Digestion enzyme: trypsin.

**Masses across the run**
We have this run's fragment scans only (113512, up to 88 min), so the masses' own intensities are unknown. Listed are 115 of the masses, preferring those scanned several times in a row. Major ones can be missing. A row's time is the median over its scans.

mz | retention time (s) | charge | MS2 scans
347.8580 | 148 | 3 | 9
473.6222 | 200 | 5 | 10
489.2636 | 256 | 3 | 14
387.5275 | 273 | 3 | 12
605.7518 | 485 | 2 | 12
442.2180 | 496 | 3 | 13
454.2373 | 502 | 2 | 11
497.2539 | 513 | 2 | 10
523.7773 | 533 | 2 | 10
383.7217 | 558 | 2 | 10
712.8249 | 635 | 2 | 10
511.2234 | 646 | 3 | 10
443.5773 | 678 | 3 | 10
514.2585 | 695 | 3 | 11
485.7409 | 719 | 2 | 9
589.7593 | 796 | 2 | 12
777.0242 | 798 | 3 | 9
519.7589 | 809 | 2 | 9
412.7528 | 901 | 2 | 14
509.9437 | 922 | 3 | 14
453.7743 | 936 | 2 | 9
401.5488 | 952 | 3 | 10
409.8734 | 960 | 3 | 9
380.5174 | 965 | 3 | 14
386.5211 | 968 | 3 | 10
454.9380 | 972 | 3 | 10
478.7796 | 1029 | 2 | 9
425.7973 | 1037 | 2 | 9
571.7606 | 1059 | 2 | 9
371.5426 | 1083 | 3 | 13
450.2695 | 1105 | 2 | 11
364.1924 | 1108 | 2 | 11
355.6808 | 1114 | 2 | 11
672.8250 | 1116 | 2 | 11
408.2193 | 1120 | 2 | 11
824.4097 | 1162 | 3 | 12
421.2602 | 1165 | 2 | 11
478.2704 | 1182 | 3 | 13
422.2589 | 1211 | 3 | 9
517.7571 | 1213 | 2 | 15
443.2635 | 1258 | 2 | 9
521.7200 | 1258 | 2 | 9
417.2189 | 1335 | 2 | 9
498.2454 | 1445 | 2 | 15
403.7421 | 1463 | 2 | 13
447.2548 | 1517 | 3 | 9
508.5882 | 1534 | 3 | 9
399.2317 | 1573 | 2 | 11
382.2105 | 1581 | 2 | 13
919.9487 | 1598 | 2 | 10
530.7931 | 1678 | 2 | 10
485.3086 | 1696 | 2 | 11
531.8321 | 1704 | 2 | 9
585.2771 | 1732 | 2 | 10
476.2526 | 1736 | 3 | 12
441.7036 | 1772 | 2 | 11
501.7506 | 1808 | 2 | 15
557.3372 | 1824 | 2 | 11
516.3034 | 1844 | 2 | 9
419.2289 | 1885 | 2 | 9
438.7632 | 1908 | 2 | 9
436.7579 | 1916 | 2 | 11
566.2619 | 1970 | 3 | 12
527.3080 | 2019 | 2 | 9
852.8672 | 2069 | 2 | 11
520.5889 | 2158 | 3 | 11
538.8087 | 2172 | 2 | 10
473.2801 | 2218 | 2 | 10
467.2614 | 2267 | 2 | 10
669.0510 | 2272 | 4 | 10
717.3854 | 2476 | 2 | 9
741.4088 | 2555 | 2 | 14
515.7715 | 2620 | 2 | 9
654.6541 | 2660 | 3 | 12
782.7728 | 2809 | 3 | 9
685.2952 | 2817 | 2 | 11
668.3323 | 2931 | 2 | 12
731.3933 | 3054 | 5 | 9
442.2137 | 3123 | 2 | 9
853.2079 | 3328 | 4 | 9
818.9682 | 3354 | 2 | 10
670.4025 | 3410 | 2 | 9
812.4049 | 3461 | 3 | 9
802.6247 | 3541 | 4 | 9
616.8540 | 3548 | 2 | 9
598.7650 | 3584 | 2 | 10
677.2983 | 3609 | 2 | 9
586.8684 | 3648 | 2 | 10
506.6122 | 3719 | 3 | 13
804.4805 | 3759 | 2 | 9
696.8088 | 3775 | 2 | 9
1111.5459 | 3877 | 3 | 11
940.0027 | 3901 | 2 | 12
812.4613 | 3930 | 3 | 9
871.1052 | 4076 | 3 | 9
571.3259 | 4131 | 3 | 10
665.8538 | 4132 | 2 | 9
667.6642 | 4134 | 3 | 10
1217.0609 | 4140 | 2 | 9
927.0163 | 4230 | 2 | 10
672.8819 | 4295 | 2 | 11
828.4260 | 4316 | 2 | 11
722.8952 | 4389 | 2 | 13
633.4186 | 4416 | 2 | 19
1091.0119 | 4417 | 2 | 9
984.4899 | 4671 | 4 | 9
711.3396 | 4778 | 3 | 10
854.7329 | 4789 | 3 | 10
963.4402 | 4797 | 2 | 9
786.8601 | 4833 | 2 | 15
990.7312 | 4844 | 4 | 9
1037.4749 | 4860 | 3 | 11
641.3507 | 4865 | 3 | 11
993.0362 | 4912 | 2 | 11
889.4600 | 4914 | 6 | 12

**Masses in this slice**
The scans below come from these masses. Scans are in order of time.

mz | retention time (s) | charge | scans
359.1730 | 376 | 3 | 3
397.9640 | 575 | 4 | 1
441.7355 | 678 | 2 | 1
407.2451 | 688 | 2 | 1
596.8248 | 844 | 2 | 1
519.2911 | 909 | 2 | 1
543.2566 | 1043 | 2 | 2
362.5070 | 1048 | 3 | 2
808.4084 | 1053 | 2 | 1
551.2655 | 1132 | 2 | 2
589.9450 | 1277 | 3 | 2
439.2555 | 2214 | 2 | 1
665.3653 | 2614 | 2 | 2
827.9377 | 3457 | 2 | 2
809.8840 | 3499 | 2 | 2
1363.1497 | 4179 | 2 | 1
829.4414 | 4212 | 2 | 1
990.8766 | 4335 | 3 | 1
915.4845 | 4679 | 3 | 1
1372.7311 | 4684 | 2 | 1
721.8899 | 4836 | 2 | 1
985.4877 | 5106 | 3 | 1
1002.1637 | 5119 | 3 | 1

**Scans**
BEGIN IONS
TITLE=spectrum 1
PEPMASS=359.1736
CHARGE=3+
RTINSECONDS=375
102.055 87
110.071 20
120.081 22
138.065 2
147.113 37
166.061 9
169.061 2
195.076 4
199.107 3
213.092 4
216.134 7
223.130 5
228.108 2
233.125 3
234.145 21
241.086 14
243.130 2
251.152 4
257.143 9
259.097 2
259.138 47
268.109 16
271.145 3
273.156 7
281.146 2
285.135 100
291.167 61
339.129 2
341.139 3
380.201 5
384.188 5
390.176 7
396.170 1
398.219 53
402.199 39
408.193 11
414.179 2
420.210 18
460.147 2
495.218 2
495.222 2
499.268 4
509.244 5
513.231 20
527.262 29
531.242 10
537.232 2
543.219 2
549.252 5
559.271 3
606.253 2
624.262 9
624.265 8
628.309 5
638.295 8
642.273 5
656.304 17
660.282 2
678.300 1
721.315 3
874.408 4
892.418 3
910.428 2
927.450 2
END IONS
Candidate peptides:
1. FHIEEEGSK (firm, 99%)
Fragment ions: b2 (285.135), Imm-E (102.055), y3 (291.167), b3 (398.219), y4-H2O (402.199), y1 (147.113), b4 (527.262), Imm-F (120.081), y2 (234.145), Imm-H (110.071), y4 (420.210), b5 (656.304), y5-H2O (531.242), a2 (257.143), b5-H2O (638.295), y2-H2O (216.134), y3-H2O (273.156), y5 (549.252), a5 (628.309), a4 (499.268), int HI (251.152), y6-H2O (660.282), y8-H2O (910.428), y6 (678.300)

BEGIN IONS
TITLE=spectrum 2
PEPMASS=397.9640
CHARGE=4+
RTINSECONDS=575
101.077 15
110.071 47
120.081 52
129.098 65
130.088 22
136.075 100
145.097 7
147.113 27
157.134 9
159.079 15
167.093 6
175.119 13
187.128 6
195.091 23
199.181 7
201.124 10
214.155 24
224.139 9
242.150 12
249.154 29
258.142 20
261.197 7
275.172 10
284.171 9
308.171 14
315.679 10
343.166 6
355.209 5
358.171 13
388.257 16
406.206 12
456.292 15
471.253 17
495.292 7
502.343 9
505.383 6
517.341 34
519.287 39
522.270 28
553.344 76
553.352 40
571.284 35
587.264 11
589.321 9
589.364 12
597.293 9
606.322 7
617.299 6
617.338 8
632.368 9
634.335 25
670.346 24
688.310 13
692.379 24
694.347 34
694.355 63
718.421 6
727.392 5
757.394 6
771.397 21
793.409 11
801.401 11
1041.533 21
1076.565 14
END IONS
Candidate peptides:
1. KNDIYIATVSEAHK (firm, 99%)
Fragment ions: Imm-Y (136.075), Imm-H (110.071), y5 (571.284), y1 (147.113), y6 (670.346), y1-NH3 (130.088), y7 (771.397), b4 (471.253), b3 (358.171), y2 (284.171), y3 (355.209)

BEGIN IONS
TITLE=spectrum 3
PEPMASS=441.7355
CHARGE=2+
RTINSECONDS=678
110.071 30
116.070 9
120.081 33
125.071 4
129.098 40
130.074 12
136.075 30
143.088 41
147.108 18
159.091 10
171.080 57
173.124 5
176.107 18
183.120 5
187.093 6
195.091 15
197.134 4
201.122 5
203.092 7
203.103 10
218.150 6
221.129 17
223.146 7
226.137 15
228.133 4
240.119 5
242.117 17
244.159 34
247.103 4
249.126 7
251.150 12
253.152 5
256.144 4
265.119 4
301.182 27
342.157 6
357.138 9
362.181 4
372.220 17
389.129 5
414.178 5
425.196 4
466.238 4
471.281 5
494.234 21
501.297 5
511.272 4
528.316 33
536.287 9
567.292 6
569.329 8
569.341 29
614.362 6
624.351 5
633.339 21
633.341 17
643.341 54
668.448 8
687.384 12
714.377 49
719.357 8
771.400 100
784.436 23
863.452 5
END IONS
Candidate peptides: not identified

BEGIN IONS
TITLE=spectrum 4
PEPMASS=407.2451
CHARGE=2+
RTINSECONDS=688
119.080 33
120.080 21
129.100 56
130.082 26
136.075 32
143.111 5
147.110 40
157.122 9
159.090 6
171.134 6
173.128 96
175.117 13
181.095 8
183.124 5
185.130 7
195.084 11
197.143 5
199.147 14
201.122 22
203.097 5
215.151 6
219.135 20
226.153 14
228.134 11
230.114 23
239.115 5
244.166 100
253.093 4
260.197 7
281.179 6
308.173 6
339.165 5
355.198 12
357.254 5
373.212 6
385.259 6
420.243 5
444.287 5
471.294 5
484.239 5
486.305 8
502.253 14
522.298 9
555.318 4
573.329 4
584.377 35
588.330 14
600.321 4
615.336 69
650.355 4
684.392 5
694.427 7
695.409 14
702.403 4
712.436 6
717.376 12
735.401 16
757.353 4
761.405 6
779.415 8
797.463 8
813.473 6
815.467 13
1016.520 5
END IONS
Candidate peptides:
1. TQLNIPK (firm, 99%)
Fragment ions: y2 (244.166), y1 (147.110), y5 (584.377), b2 (230.114), y6-NH3 (695.409), y2-H2O (226.153), y6 (712.436), y4 (471.294), y3 (357.254), b6-NH3 (650.355)

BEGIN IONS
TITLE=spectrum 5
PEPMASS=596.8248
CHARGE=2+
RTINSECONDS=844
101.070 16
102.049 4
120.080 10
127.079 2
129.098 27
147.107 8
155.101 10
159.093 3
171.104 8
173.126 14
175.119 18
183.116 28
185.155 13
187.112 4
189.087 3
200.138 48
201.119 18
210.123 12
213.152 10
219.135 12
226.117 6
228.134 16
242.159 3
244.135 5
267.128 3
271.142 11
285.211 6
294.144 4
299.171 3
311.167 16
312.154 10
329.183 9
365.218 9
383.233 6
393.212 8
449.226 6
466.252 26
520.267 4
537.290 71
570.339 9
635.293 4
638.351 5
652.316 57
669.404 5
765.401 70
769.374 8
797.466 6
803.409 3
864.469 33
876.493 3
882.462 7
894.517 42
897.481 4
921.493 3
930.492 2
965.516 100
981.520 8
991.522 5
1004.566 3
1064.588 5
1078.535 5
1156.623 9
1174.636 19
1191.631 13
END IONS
Candidate peptides:
1. QVTVIDAPGHR (firm, 99%)
Fragment ions: y9 (965.516), y5 (537.290), y7 (765.401), y6 (652.316), a2 (200.138), y8 (864.469), y4 (466.252), y1 (175.119), a1 (101.070), b2 (228.134), b2-H2O (210.123), b3-NH3 (312.154), b3 (329.183), y4-NH3 (449.226), int APG (226.117), y10 (1064.588), b6-H2O (638.351), y5-NH3 (520.267), y6-NH3 (635.293)

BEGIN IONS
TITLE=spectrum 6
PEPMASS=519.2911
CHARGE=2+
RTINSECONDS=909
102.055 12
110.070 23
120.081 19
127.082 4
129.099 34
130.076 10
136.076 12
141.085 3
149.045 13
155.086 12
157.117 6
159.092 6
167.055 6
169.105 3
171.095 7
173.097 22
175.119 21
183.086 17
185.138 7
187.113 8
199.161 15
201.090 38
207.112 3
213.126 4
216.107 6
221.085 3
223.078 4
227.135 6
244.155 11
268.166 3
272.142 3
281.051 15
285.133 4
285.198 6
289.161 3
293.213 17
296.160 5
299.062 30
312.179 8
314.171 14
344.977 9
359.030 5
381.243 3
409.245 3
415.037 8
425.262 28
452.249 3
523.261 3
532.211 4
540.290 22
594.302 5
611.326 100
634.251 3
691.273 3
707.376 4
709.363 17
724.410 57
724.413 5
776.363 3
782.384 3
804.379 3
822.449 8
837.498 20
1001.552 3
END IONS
Candidate peptides:
1. EALIADIHR (firm, 99%)
Fragment ions: y5 (611.326), y6 (724.410), b2 (201.090), y3 (425.262), Imm-H (110.070), y4 (540.290), y1 (175.119), y7 (837.498), b3 (314.171), a1 (102.055), y2 (312.179), b3-H2O (296.160), y5-NH3 (594.302), y4-NH3 (523.261), b4-H2O (409.245)

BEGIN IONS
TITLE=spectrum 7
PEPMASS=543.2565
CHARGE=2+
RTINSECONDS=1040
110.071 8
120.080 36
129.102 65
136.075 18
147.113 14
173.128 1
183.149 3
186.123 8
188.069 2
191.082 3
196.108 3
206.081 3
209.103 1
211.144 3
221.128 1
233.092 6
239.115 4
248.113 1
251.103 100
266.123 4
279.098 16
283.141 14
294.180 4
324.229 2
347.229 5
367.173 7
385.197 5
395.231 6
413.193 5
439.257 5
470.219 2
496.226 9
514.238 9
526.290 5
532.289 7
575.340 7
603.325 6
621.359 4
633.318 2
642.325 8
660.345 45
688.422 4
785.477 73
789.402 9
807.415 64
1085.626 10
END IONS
Candidate peptides:
1. DYFGAHTFK (firm, 99%)
Fragment ions: a2 (251.103), y1-H2O (129.102), y7 (807.415), y6 (660.345), Imm-F (120.080), Imm-Y (136.075), b2 (279.098), y1 (147.113), y7-H2O (789.402), Imm-H (110.071), y4 (532.289), int GAHT (367.173), y3 (395.231), y5 (603.325), int FGAH (413.193), int HT (239.115), int GAH (266.123), y2 (294.180), int AH (209.103)

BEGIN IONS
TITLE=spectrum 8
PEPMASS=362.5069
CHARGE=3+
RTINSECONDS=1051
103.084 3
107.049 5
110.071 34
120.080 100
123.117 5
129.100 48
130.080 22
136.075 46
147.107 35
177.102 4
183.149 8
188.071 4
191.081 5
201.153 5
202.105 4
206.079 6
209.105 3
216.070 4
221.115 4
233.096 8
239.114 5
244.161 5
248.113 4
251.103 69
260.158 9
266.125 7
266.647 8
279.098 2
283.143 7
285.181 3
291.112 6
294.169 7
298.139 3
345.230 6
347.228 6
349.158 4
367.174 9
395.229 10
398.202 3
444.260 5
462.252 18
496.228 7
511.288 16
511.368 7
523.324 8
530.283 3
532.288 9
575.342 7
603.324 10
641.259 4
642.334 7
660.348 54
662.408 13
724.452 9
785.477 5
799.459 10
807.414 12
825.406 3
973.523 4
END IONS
The same neutral mass as scan 7, in a different charge state and at about the same time. Recurring here: that scan's b2, y3, y4, y5, y6 and y7.
Candidate peptides:
1. DYFGAHTFK (firm, 99%)
Fragment ions: Imm-F (120.080), a2 (251.103), y6 (660.348), Imm-Y (136.075), Imm-H (110.071), y7 (807.414), y5 (603.324), y3 (395.229), y4 (532.288), int GAHT (367.174), y4++ (266.647), int GAH (266.125), y6-H2O (642.334), int HT (239.114), int AH (209.105), b2 (279.098)

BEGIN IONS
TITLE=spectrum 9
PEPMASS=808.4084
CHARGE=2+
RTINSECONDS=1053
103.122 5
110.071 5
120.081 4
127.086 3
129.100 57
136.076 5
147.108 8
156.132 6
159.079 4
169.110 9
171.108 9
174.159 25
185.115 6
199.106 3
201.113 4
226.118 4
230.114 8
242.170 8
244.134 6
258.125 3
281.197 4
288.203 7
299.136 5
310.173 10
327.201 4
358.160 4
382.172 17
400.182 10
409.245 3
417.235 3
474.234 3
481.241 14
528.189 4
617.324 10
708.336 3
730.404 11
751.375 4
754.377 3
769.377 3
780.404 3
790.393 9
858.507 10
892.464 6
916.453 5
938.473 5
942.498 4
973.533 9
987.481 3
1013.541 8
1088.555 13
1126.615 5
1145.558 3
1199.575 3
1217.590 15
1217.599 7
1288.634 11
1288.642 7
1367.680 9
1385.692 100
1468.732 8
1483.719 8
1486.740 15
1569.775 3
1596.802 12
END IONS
Candidate peptides:
1. GATPAEDDKLAEELR selected as M+1 (firm, 99%)
Fragment ions: y12 (1385.692), y13 (1486.740), y9 (1088.555), y6 (730.404), y11 (1288.634), y7 (858.507), y5 (617.324), y12-H2O (1367.680), y8 (973.533), y13-H2O (1468.732), b3 (230.114), y2 (288.203), y10 (1217.599)

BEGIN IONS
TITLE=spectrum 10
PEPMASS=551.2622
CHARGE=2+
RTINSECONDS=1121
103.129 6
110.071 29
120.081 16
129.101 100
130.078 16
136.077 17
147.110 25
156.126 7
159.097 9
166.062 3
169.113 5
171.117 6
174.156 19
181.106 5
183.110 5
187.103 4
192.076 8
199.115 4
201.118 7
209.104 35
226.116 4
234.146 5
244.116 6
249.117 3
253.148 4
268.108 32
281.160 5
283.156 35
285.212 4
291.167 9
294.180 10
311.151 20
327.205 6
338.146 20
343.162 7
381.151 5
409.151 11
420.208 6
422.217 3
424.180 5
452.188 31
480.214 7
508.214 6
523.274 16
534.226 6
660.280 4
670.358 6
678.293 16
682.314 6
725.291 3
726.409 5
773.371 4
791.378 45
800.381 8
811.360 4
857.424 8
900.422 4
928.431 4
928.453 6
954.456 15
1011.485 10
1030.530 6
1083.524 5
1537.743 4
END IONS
Against scan 1, this peptide measures about 26.01 Da heavier. The peaks in common include that scan's y1, y2, y3, y4 and y6. Moved by the same mass: scan 1's b2 to 311.151, b5 to 682.314.
Candidate peptides:
1. [Delta:H(2)C(2)]-FHIEEEGSK (good, 85%)
2. something unlisted (speculative, 15%)
Fragment ions: y1-H2O (129.101), y7 (791.378), a2 (283.156), Imm-H (110.071), y1 (147.110), b2 (311.151), Imm-F (120.081), y6 (678.293), y3 (291.167), y4 (420.208), b5 (682.314), y2 (234.146), y8 (928.431), y7-H2O (773.371), b6 (811.360), y6-H2O (660.280)

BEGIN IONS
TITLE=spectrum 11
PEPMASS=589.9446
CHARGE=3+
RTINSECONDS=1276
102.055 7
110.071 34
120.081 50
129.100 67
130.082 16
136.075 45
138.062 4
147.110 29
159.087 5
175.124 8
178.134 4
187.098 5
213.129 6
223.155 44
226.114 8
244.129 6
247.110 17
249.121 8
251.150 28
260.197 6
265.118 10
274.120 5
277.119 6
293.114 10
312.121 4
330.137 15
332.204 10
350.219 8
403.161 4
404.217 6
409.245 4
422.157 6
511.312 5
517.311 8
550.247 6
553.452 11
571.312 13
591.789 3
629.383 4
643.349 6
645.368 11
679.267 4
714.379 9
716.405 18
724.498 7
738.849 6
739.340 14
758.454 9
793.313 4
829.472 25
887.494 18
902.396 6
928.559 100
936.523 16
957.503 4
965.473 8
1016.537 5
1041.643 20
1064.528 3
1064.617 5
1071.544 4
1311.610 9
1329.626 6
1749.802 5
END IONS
Candidate peptides:
1. QYFEENKDASFYVK (firm, 99%)
Fragment ions: y1-H2O (129.100), Imm-F (120.081), Imm-Y (136.075), y1 (147.110), y11-H2O (1311.610), y6 (714.379), Imm-E (102.055), y5 (643.349), y11 (1329.626), y12++ (738.849), b2-H2O (274.120), b5-H2O (679.267), y8 (957.503), y3 (409.245), y9 (1071.544), b6-H2O (793.313), y10-H2O++ (591.789)
Probable second peptide in the scan: YEELQITAGR/2 at m/z 590.30, with b2 (293.114), b3 (422.157), y5 (517.311), y6 (645.368), y7 (758.454), y8 (887.494), y9 (1016.537)

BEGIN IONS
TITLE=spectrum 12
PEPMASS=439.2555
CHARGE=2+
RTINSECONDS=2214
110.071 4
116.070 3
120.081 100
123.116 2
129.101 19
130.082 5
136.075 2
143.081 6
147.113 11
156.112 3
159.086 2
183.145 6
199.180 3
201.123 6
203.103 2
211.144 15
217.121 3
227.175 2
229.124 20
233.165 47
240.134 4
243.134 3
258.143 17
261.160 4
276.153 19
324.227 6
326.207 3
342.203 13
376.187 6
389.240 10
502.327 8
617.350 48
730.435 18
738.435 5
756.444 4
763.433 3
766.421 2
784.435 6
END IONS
Candidate peptides:
1. FIDLIEK (firm, 99%)
Fragment ions: Imm-F (120.081), y5 (617.350), a2 (233.165), y1-H2O (129.101), y2 (276.153), y6 (730.435), y2-H2O (258.143), int IDL (342.203), y1 (147.113), y3 (389.240), y4 (502.327), b3 (376.187), b2 (261.160), int IE (243.134), int LI-CO (199.180), int LI (227.175)

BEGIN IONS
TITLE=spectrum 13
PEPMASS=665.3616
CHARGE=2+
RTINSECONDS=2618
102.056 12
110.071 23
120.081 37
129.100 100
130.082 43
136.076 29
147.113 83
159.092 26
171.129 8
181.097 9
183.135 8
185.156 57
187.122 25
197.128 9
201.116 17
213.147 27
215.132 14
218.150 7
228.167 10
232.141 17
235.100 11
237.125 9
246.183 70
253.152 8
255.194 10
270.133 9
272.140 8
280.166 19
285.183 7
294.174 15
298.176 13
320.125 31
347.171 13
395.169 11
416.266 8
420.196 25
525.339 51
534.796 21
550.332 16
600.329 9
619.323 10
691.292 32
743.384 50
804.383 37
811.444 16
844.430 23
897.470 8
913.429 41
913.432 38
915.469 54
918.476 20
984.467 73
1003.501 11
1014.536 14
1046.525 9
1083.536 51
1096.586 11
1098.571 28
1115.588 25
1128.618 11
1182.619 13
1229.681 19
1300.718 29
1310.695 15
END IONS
Candidate peptides:
1. ITTVATPWLDGR (firm, 99%)
Fragment ions: y8 (915.469), y6 (743.384), b10 (1098.571), Imm-W (159.092), y10 (1115.588), y7 (844.430), y2 (232.141), y9 (1014.536), b3-H2O (298.176), y3 (347.171), b2-H2O (197.128), y8-H2O (897.470)

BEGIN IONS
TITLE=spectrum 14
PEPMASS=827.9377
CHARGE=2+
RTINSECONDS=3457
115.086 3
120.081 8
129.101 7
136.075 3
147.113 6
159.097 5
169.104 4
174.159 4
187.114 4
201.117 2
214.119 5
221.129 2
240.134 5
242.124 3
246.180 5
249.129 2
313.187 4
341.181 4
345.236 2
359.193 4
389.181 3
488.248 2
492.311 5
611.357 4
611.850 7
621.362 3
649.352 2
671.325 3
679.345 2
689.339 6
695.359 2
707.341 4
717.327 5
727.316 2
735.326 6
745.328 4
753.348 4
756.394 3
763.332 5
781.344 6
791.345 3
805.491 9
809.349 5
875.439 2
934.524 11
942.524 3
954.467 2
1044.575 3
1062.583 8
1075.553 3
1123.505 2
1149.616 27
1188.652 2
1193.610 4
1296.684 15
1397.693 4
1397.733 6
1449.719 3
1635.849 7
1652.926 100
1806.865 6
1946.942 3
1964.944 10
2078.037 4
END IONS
Candidate peptides:
1. VSATFSQEALEFVVK (firm, 99%)
Fragment ions: y10 (1149.616), y11 (1296.684), y8 (934.524), Imm-F (120.081), y9 (1062.583), y1-H2O (129.101), y12 (1397.733), y1 (147.113), b3-H2O (240.134), y2 (246.180), b4-H2O (341.181), b4 (359.193), y5 (621.362), y9-H2O (1044.575), b5-H2O (488.248)

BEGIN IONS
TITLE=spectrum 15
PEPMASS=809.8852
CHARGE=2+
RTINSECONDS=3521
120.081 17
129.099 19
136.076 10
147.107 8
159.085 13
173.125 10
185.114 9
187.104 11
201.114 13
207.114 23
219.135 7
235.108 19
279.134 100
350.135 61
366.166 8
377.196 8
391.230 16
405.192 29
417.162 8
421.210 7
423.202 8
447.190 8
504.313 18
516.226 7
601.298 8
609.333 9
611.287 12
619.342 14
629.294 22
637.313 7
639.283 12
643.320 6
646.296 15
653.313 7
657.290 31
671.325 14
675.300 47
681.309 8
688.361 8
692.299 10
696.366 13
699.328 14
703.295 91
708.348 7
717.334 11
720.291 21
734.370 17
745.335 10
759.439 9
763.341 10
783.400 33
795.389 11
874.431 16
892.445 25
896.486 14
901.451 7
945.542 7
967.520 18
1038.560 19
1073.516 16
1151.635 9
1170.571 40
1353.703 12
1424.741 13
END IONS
Candidate peptides:
1. SFDVPPPVIDDASPY (firm, 99%)
Fragment ions: y2 (279.134), b3 (350.135), y11 (1170.571), a2 (207.114), b2 (235.108), Imm-F (120.081), y10 (1073.516), int PPPVID (619.342), Imm-Y (136.076), y3 (366.166)

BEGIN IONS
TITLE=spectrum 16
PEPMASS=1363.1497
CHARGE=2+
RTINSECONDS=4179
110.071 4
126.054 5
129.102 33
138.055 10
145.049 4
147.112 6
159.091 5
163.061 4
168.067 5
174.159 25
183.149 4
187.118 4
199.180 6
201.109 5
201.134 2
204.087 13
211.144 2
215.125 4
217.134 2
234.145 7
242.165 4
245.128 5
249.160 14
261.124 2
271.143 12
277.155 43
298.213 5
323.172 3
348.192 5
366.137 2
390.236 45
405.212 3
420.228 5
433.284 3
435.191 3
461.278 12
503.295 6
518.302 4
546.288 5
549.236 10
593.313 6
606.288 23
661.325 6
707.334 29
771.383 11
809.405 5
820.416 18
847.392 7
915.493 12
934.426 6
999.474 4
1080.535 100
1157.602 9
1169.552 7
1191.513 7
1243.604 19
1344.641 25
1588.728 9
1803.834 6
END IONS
Candidate peptides:
1. IYLIAGSGFGSAEDTYPYLTGEWSK (firm, 99%)
Fragment ions: y9 (1080.535), b3 (390.236), b2 (277.155), y1-H2O (129.102), y6 (707.334), y11 (1344.641), y5 (606.288), y10 (1243.604), y7 (820.416), a2 (249.160), int YLIA (461.278), y13 (1588.728), y2 (234.145), y16 (1803.834), y1 (147.112), Imm-W (159.091), y3 (420.228), int LIA (298.213), int YP (261.124)

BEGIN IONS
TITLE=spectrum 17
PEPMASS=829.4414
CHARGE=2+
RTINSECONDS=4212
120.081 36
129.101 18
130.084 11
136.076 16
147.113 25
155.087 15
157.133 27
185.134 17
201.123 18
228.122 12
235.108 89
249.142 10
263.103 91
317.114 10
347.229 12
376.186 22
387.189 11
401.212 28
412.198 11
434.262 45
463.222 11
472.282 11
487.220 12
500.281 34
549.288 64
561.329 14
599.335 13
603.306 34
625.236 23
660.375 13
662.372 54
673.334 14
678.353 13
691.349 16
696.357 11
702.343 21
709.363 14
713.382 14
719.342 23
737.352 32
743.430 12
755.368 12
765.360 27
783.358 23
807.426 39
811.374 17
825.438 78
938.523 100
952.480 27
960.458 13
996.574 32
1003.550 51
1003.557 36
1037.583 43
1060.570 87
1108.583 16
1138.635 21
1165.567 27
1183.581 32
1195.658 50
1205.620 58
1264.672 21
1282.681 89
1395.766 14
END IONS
Candidate peptides:
1. DFLSGTVLYLN[Deamidated]SLSK (firm, 99%)
Fragment ions: y8 (938.523), b2 (263.103), y12 (1282.681), a2 (235.108), y7 (825.438), y5 (549.288), y6 (662.372), y11 (1195.658), y4 (434.262), y9 (1037.583), y7-H2O (807.426), Imm-F (120.081), y1 (147.113), b3 (376.186), y10 (1138.635), b7-H2O (702.343), y12-H2O (1264.672), y1-H2O (129.101), int LS (201.123), Imm-Y (136.076), y13 (1395.766), y3 (347.229), y1-NH3 (130.084), b4 (463.222)

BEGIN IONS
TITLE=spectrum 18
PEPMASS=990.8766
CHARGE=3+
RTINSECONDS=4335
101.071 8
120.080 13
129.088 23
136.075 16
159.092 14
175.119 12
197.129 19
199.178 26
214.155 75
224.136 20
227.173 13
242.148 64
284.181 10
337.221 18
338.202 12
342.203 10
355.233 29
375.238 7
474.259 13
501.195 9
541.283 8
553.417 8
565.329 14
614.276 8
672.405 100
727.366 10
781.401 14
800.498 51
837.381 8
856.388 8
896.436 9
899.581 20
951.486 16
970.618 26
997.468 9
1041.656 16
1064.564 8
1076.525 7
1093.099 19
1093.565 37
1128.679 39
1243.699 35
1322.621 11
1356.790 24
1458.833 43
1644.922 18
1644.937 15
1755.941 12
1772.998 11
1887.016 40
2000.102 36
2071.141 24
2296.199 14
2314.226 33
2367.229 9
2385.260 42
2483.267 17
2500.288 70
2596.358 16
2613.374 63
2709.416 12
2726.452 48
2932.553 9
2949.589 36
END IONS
Candidate peptides:
1. QIIIDAESALNQWTLDSAVVKPSLSIR selected as M+3 (good, 90%)
Fragment ions: y6 (672.405), a2 (214.155), y23 (2500.288), b2 (242.148), y24 (2613.374), y7 (800.498), y25 (2726.452), y22 (2385.260), y21 (2314.226), b3 (355.233), int II-CO (199.178), y8 (899.581), b2-H2O (224.136), y20++ (1093.099), b3-H2O (337.221), y23-NH3 (2483.267), y24-NH3 (2596.358), Imm-W (159.092), b5-H2O (565.329), b21 (2296.199), int II (227.173), b3-NH3 (338.202), y25-NH3 (2709.416), y1 (175.119), int IID (342.203), y22-H2O (2367.229), a1 (101.071), y3 (375.238)

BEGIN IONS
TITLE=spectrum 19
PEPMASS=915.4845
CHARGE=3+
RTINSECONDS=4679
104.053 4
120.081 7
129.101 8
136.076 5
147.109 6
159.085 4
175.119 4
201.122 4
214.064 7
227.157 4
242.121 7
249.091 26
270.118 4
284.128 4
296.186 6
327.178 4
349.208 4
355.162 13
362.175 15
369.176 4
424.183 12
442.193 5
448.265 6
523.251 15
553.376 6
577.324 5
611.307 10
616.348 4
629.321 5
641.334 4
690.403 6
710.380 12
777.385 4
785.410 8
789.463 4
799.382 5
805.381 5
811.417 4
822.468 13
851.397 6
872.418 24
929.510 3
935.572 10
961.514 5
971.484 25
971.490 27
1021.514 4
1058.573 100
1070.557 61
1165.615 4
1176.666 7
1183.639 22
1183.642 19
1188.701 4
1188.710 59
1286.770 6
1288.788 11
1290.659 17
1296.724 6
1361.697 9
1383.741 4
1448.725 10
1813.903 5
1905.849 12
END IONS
Candidate peptides:
1. TM[Oxidation]LPPTSQVVLLSATMPGDVLEVTTK (firm, 99%)
Fragment ions: y10 (1058.573), b10 (1070.557), b2 (249.091), b9 (971.484), b8 (872.418), b11 (1183.639), y12 (1290.659), b3 (362.175), y14 (1448.725), int PGDVLE (611.307), y13 (1361.697), y1-H2O (129.101), y6 (690.403), b12 (1296.724), y9 (961.514), y5 (577.324), int PGDV (369.176), Imm-M (104.053), y3 (349.208), y7 (789.463), int LS (201.122), b13 (1383.741)

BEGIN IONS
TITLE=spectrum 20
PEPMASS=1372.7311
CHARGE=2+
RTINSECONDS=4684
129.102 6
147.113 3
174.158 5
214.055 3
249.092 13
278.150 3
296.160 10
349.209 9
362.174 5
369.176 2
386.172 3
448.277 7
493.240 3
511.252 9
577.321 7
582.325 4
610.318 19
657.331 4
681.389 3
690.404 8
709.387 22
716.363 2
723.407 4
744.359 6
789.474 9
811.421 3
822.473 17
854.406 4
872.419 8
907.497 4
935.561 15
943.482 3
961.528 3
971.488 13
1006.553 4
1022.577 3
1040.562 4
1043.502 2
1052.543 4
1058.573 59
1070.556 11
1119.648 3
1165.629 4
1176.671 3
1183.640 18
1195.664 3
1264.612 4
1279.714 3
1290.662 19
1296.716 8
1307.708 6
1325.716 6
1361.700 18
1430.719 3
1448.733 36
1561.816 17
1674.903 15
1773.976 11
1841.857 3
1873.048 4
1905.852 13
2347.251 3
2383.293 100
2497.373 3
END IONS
Same neutral mass as scan 19, in a different charge state and at about the same time. The peaks in common include scan 19's y5, y6, y7, y9, y10, y12, y13 and y14.
Candidate peptides:
1. TM[Oxidation]LPPTSQVVLLSATMPGDVLEVTTK (firm, 99%)
Fragment ions: y23 (2383.293), y10 (1058.573), y14 (1448.733), int PPTSQV (610.318), y12 (1290.662), b11 (1183.640), y13 (1361.700), y15 (1561.816), y16 (1674.903), b9 (971.488), b2 (249.092), b10 (1070.556), y17 (1773.976), int PPT (296.160), y7 (789.474), int PPTSQ (511.252), y3 (349.209), y6 (690.404), b12 (1296.716), b8 (872.419), y4 (448.277), y5 (577.321), b7 (744.359), y1-H2O (129.102), b3 (362.174), y10-H2O (1040.562), b6 (657.331), b10-CH4SO (1006.553), b10-H2O (1052.543), b8-H2O (854.406), b11-H2O (1165.629), y18 (1873.048), b11-CH4SO (1119.648), int PPT-H2O (278.150), y1 (147.113), y9 (961.528), y14-H2O (1430.719), y14-NH3++ (716.363), int PGDV (369.176)

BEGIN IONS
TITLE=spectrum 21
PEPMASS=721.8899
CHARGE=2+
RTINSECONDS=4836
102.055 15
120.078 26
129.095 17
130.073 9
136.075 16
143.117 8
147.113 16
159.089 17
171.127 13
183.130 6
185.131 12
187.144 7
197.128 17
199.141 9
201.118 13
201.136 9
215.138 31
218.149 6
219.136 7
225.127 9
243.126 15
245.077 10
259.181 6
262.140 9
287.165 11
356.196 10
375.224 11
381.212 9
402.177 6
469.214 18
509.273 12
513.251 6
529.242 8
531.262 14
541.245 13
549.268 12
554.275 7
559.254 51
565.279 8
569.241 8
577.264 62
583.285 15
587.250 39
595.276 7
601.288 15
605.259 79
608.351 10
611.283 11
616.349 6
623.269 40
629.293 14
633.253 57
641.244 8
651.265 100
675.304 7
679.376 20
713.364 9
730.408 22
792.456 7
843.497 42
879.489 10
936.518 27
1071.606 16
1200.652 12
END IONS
Candidate peptides:
1. ELEDILNQILDK (firm, 99%)
Fragment ions: y7 (843.497), a2 (215.138), y6 (730.408), y9 (1071.606), y1 (147.113), a1 (102.055), y10 (1200.652), y3 (375.224), b2-H2O (225.127), b6 (713.364), y2 (262.140)

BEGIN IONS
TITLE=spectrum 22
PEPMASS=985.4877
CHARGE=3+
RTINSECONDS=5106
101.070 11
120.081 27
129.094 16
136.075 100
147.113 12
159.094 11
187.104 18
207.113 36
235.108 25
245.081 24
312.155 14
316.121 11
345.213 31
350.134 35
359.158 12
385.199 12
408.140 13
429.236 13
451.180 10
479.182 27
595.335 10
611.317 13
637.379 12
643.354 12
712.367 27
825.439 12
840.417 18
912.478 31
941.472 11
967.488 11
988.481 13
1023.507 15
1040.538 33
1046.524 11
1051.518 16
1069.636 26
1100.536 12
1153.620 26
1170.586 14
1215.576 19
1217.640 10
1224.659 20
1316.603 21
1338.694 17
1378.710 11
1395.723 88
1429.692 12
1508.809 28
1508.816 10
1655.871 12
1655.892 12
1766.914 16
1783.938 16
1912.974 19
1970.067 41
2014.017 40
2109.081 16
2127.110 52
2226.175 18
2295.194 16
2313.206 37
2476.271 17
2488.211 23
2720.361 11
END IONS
Candidate peptides:
1. YADEYSVLTEQFIGNALQSITHEPTK (firm, 99%)
Fragment ions: Imm-Y (136.075), y13 (1395.723), y19 (2127.110), y18 (2014.017), y21 (2313.206), a2 (207.113), b3 (350.134), y9 (1040.538), y8 (912.478), y3 (345.213), y14 (1508.809), Imm-F (120.081), b4 (479.182), y6 (712.367), y10 (1153.620), b2 (235.108), y11 (1224.659), y17 (1912.974), y20 (2226.175), y22 (2476.271), y12 (1338.694), y19-H2O (2109.081), y21-H2O (2295.194), y16 (1783.938), y16-NH3 (1766.914), y9-NH3 (1023.507), int DEY (408.140), y5 (611.317), y1 (147.113), int TEQ (359.158), y15 (1655.871), y7 (825.439), Imm-Q (101.070), y24 (2720.361), a4 (451.180)

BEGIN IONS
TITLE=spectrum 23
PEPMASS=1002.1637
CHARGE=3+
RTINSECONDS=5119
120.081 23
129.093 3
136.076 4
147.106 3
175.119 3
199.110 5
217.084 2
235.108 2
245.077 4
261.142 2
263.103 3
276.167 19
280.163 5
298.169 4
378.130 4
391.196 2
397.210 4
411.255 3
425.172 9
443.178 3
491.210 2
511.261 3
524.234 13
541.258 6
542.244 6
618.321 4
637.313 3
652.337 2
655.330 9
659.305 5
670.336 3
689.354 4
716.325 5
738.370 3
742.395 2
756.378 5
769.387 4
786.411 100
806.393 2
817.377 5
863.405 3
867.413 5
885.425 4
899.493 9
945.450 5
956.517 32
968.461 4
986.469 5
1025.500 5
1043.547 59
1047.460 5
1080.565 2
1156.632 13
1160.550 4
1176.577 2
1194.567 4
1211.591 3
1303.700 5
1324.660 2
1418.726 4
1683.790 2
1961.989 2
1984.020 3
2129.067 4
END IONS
Candidate peptides:
1. DEPTVLTETGPALDFDFISGLPANLDTR (firm, 99%)
Fragment ions: y7 (786.411), y10 (1043.547), y9 (956.517), Imm-F (120.081), y2 (276.167), y11 (1156.632), b5-H2O (524.234), b6 (655.330), y8 (899.493), b5 (542.244), b9 (986.469), int PALDFD (659.305), y12 (1303.700), b8-H2O (867.413), b7 (756.378), b8 (885.425), y7-NH3 (769.387), b9-H2O (968.461), y6 (689.354), y13 (1418.726), y5 (618.321), b2 (245.077), int DFD (378.130), int PALD (397.210), int DF (263.103), b6-H2O (637.313), b7-H2O (738.370), y1 (175.119), b4 (443.178), int LDFD (491.210), int DF-CO (235.108), a2 (217.084), b13 (1324.660), y3 (391.196), b16-H2O (1683.790), y18 (1961.989)

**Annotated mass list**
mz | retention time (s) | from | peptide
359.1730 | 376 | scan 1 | FHIEEEGSK
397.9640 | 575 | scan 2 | KNDIYIATVSEAHK
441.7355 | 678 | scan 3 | unlabelled
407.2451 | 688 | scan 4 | TQLNIPK
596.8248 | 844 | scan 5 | QVTVIDAPGHR
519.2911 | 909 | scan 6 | EALIADIHR
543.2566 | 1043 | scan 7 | DYFGAHTFK
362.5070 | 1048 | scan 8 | DYFGAHTFK
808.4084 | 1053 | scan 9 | GATPAEDDKLAEELR selected as M+1
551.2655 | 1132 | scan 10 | [Delta:H(2)C(2)]-FHIEEEGSK
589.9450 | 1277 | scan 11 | QYFEENKDASFYVK
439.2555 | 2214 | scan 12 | FIDLIEK
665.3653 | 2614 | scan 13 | ITTVATPWLDGR
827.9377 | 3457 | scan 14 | VSATFSQEALEFVVK
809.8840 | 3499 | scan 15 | SFDVPPPVIDDASPY
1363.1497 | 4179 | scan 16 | IYLIAGSGFGSAEDTYPYLTGEWSK
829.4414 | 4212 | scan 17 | DFLSGTVLYLN[Deamidated]SLSK
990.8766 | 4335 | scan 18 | QIIIDAESALNQWTLDSAVVKPSLSIR selected as M+3
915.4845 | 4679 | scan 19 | TM[Oxidation]LPPTSQVVLLSATMPGDVLEVTTK
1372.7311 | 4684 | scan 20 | TM[Oxidation]LPPTSQVVLLSATMPGDVLEVTTK
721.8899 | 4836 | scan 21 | ELEDILNQILDK
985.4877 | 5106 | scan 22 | YADEYSVLTEQFIGNALQSITHEPTK
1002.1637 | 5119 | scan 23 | DEPTVLTETGPALDFDFISGLPANLDTR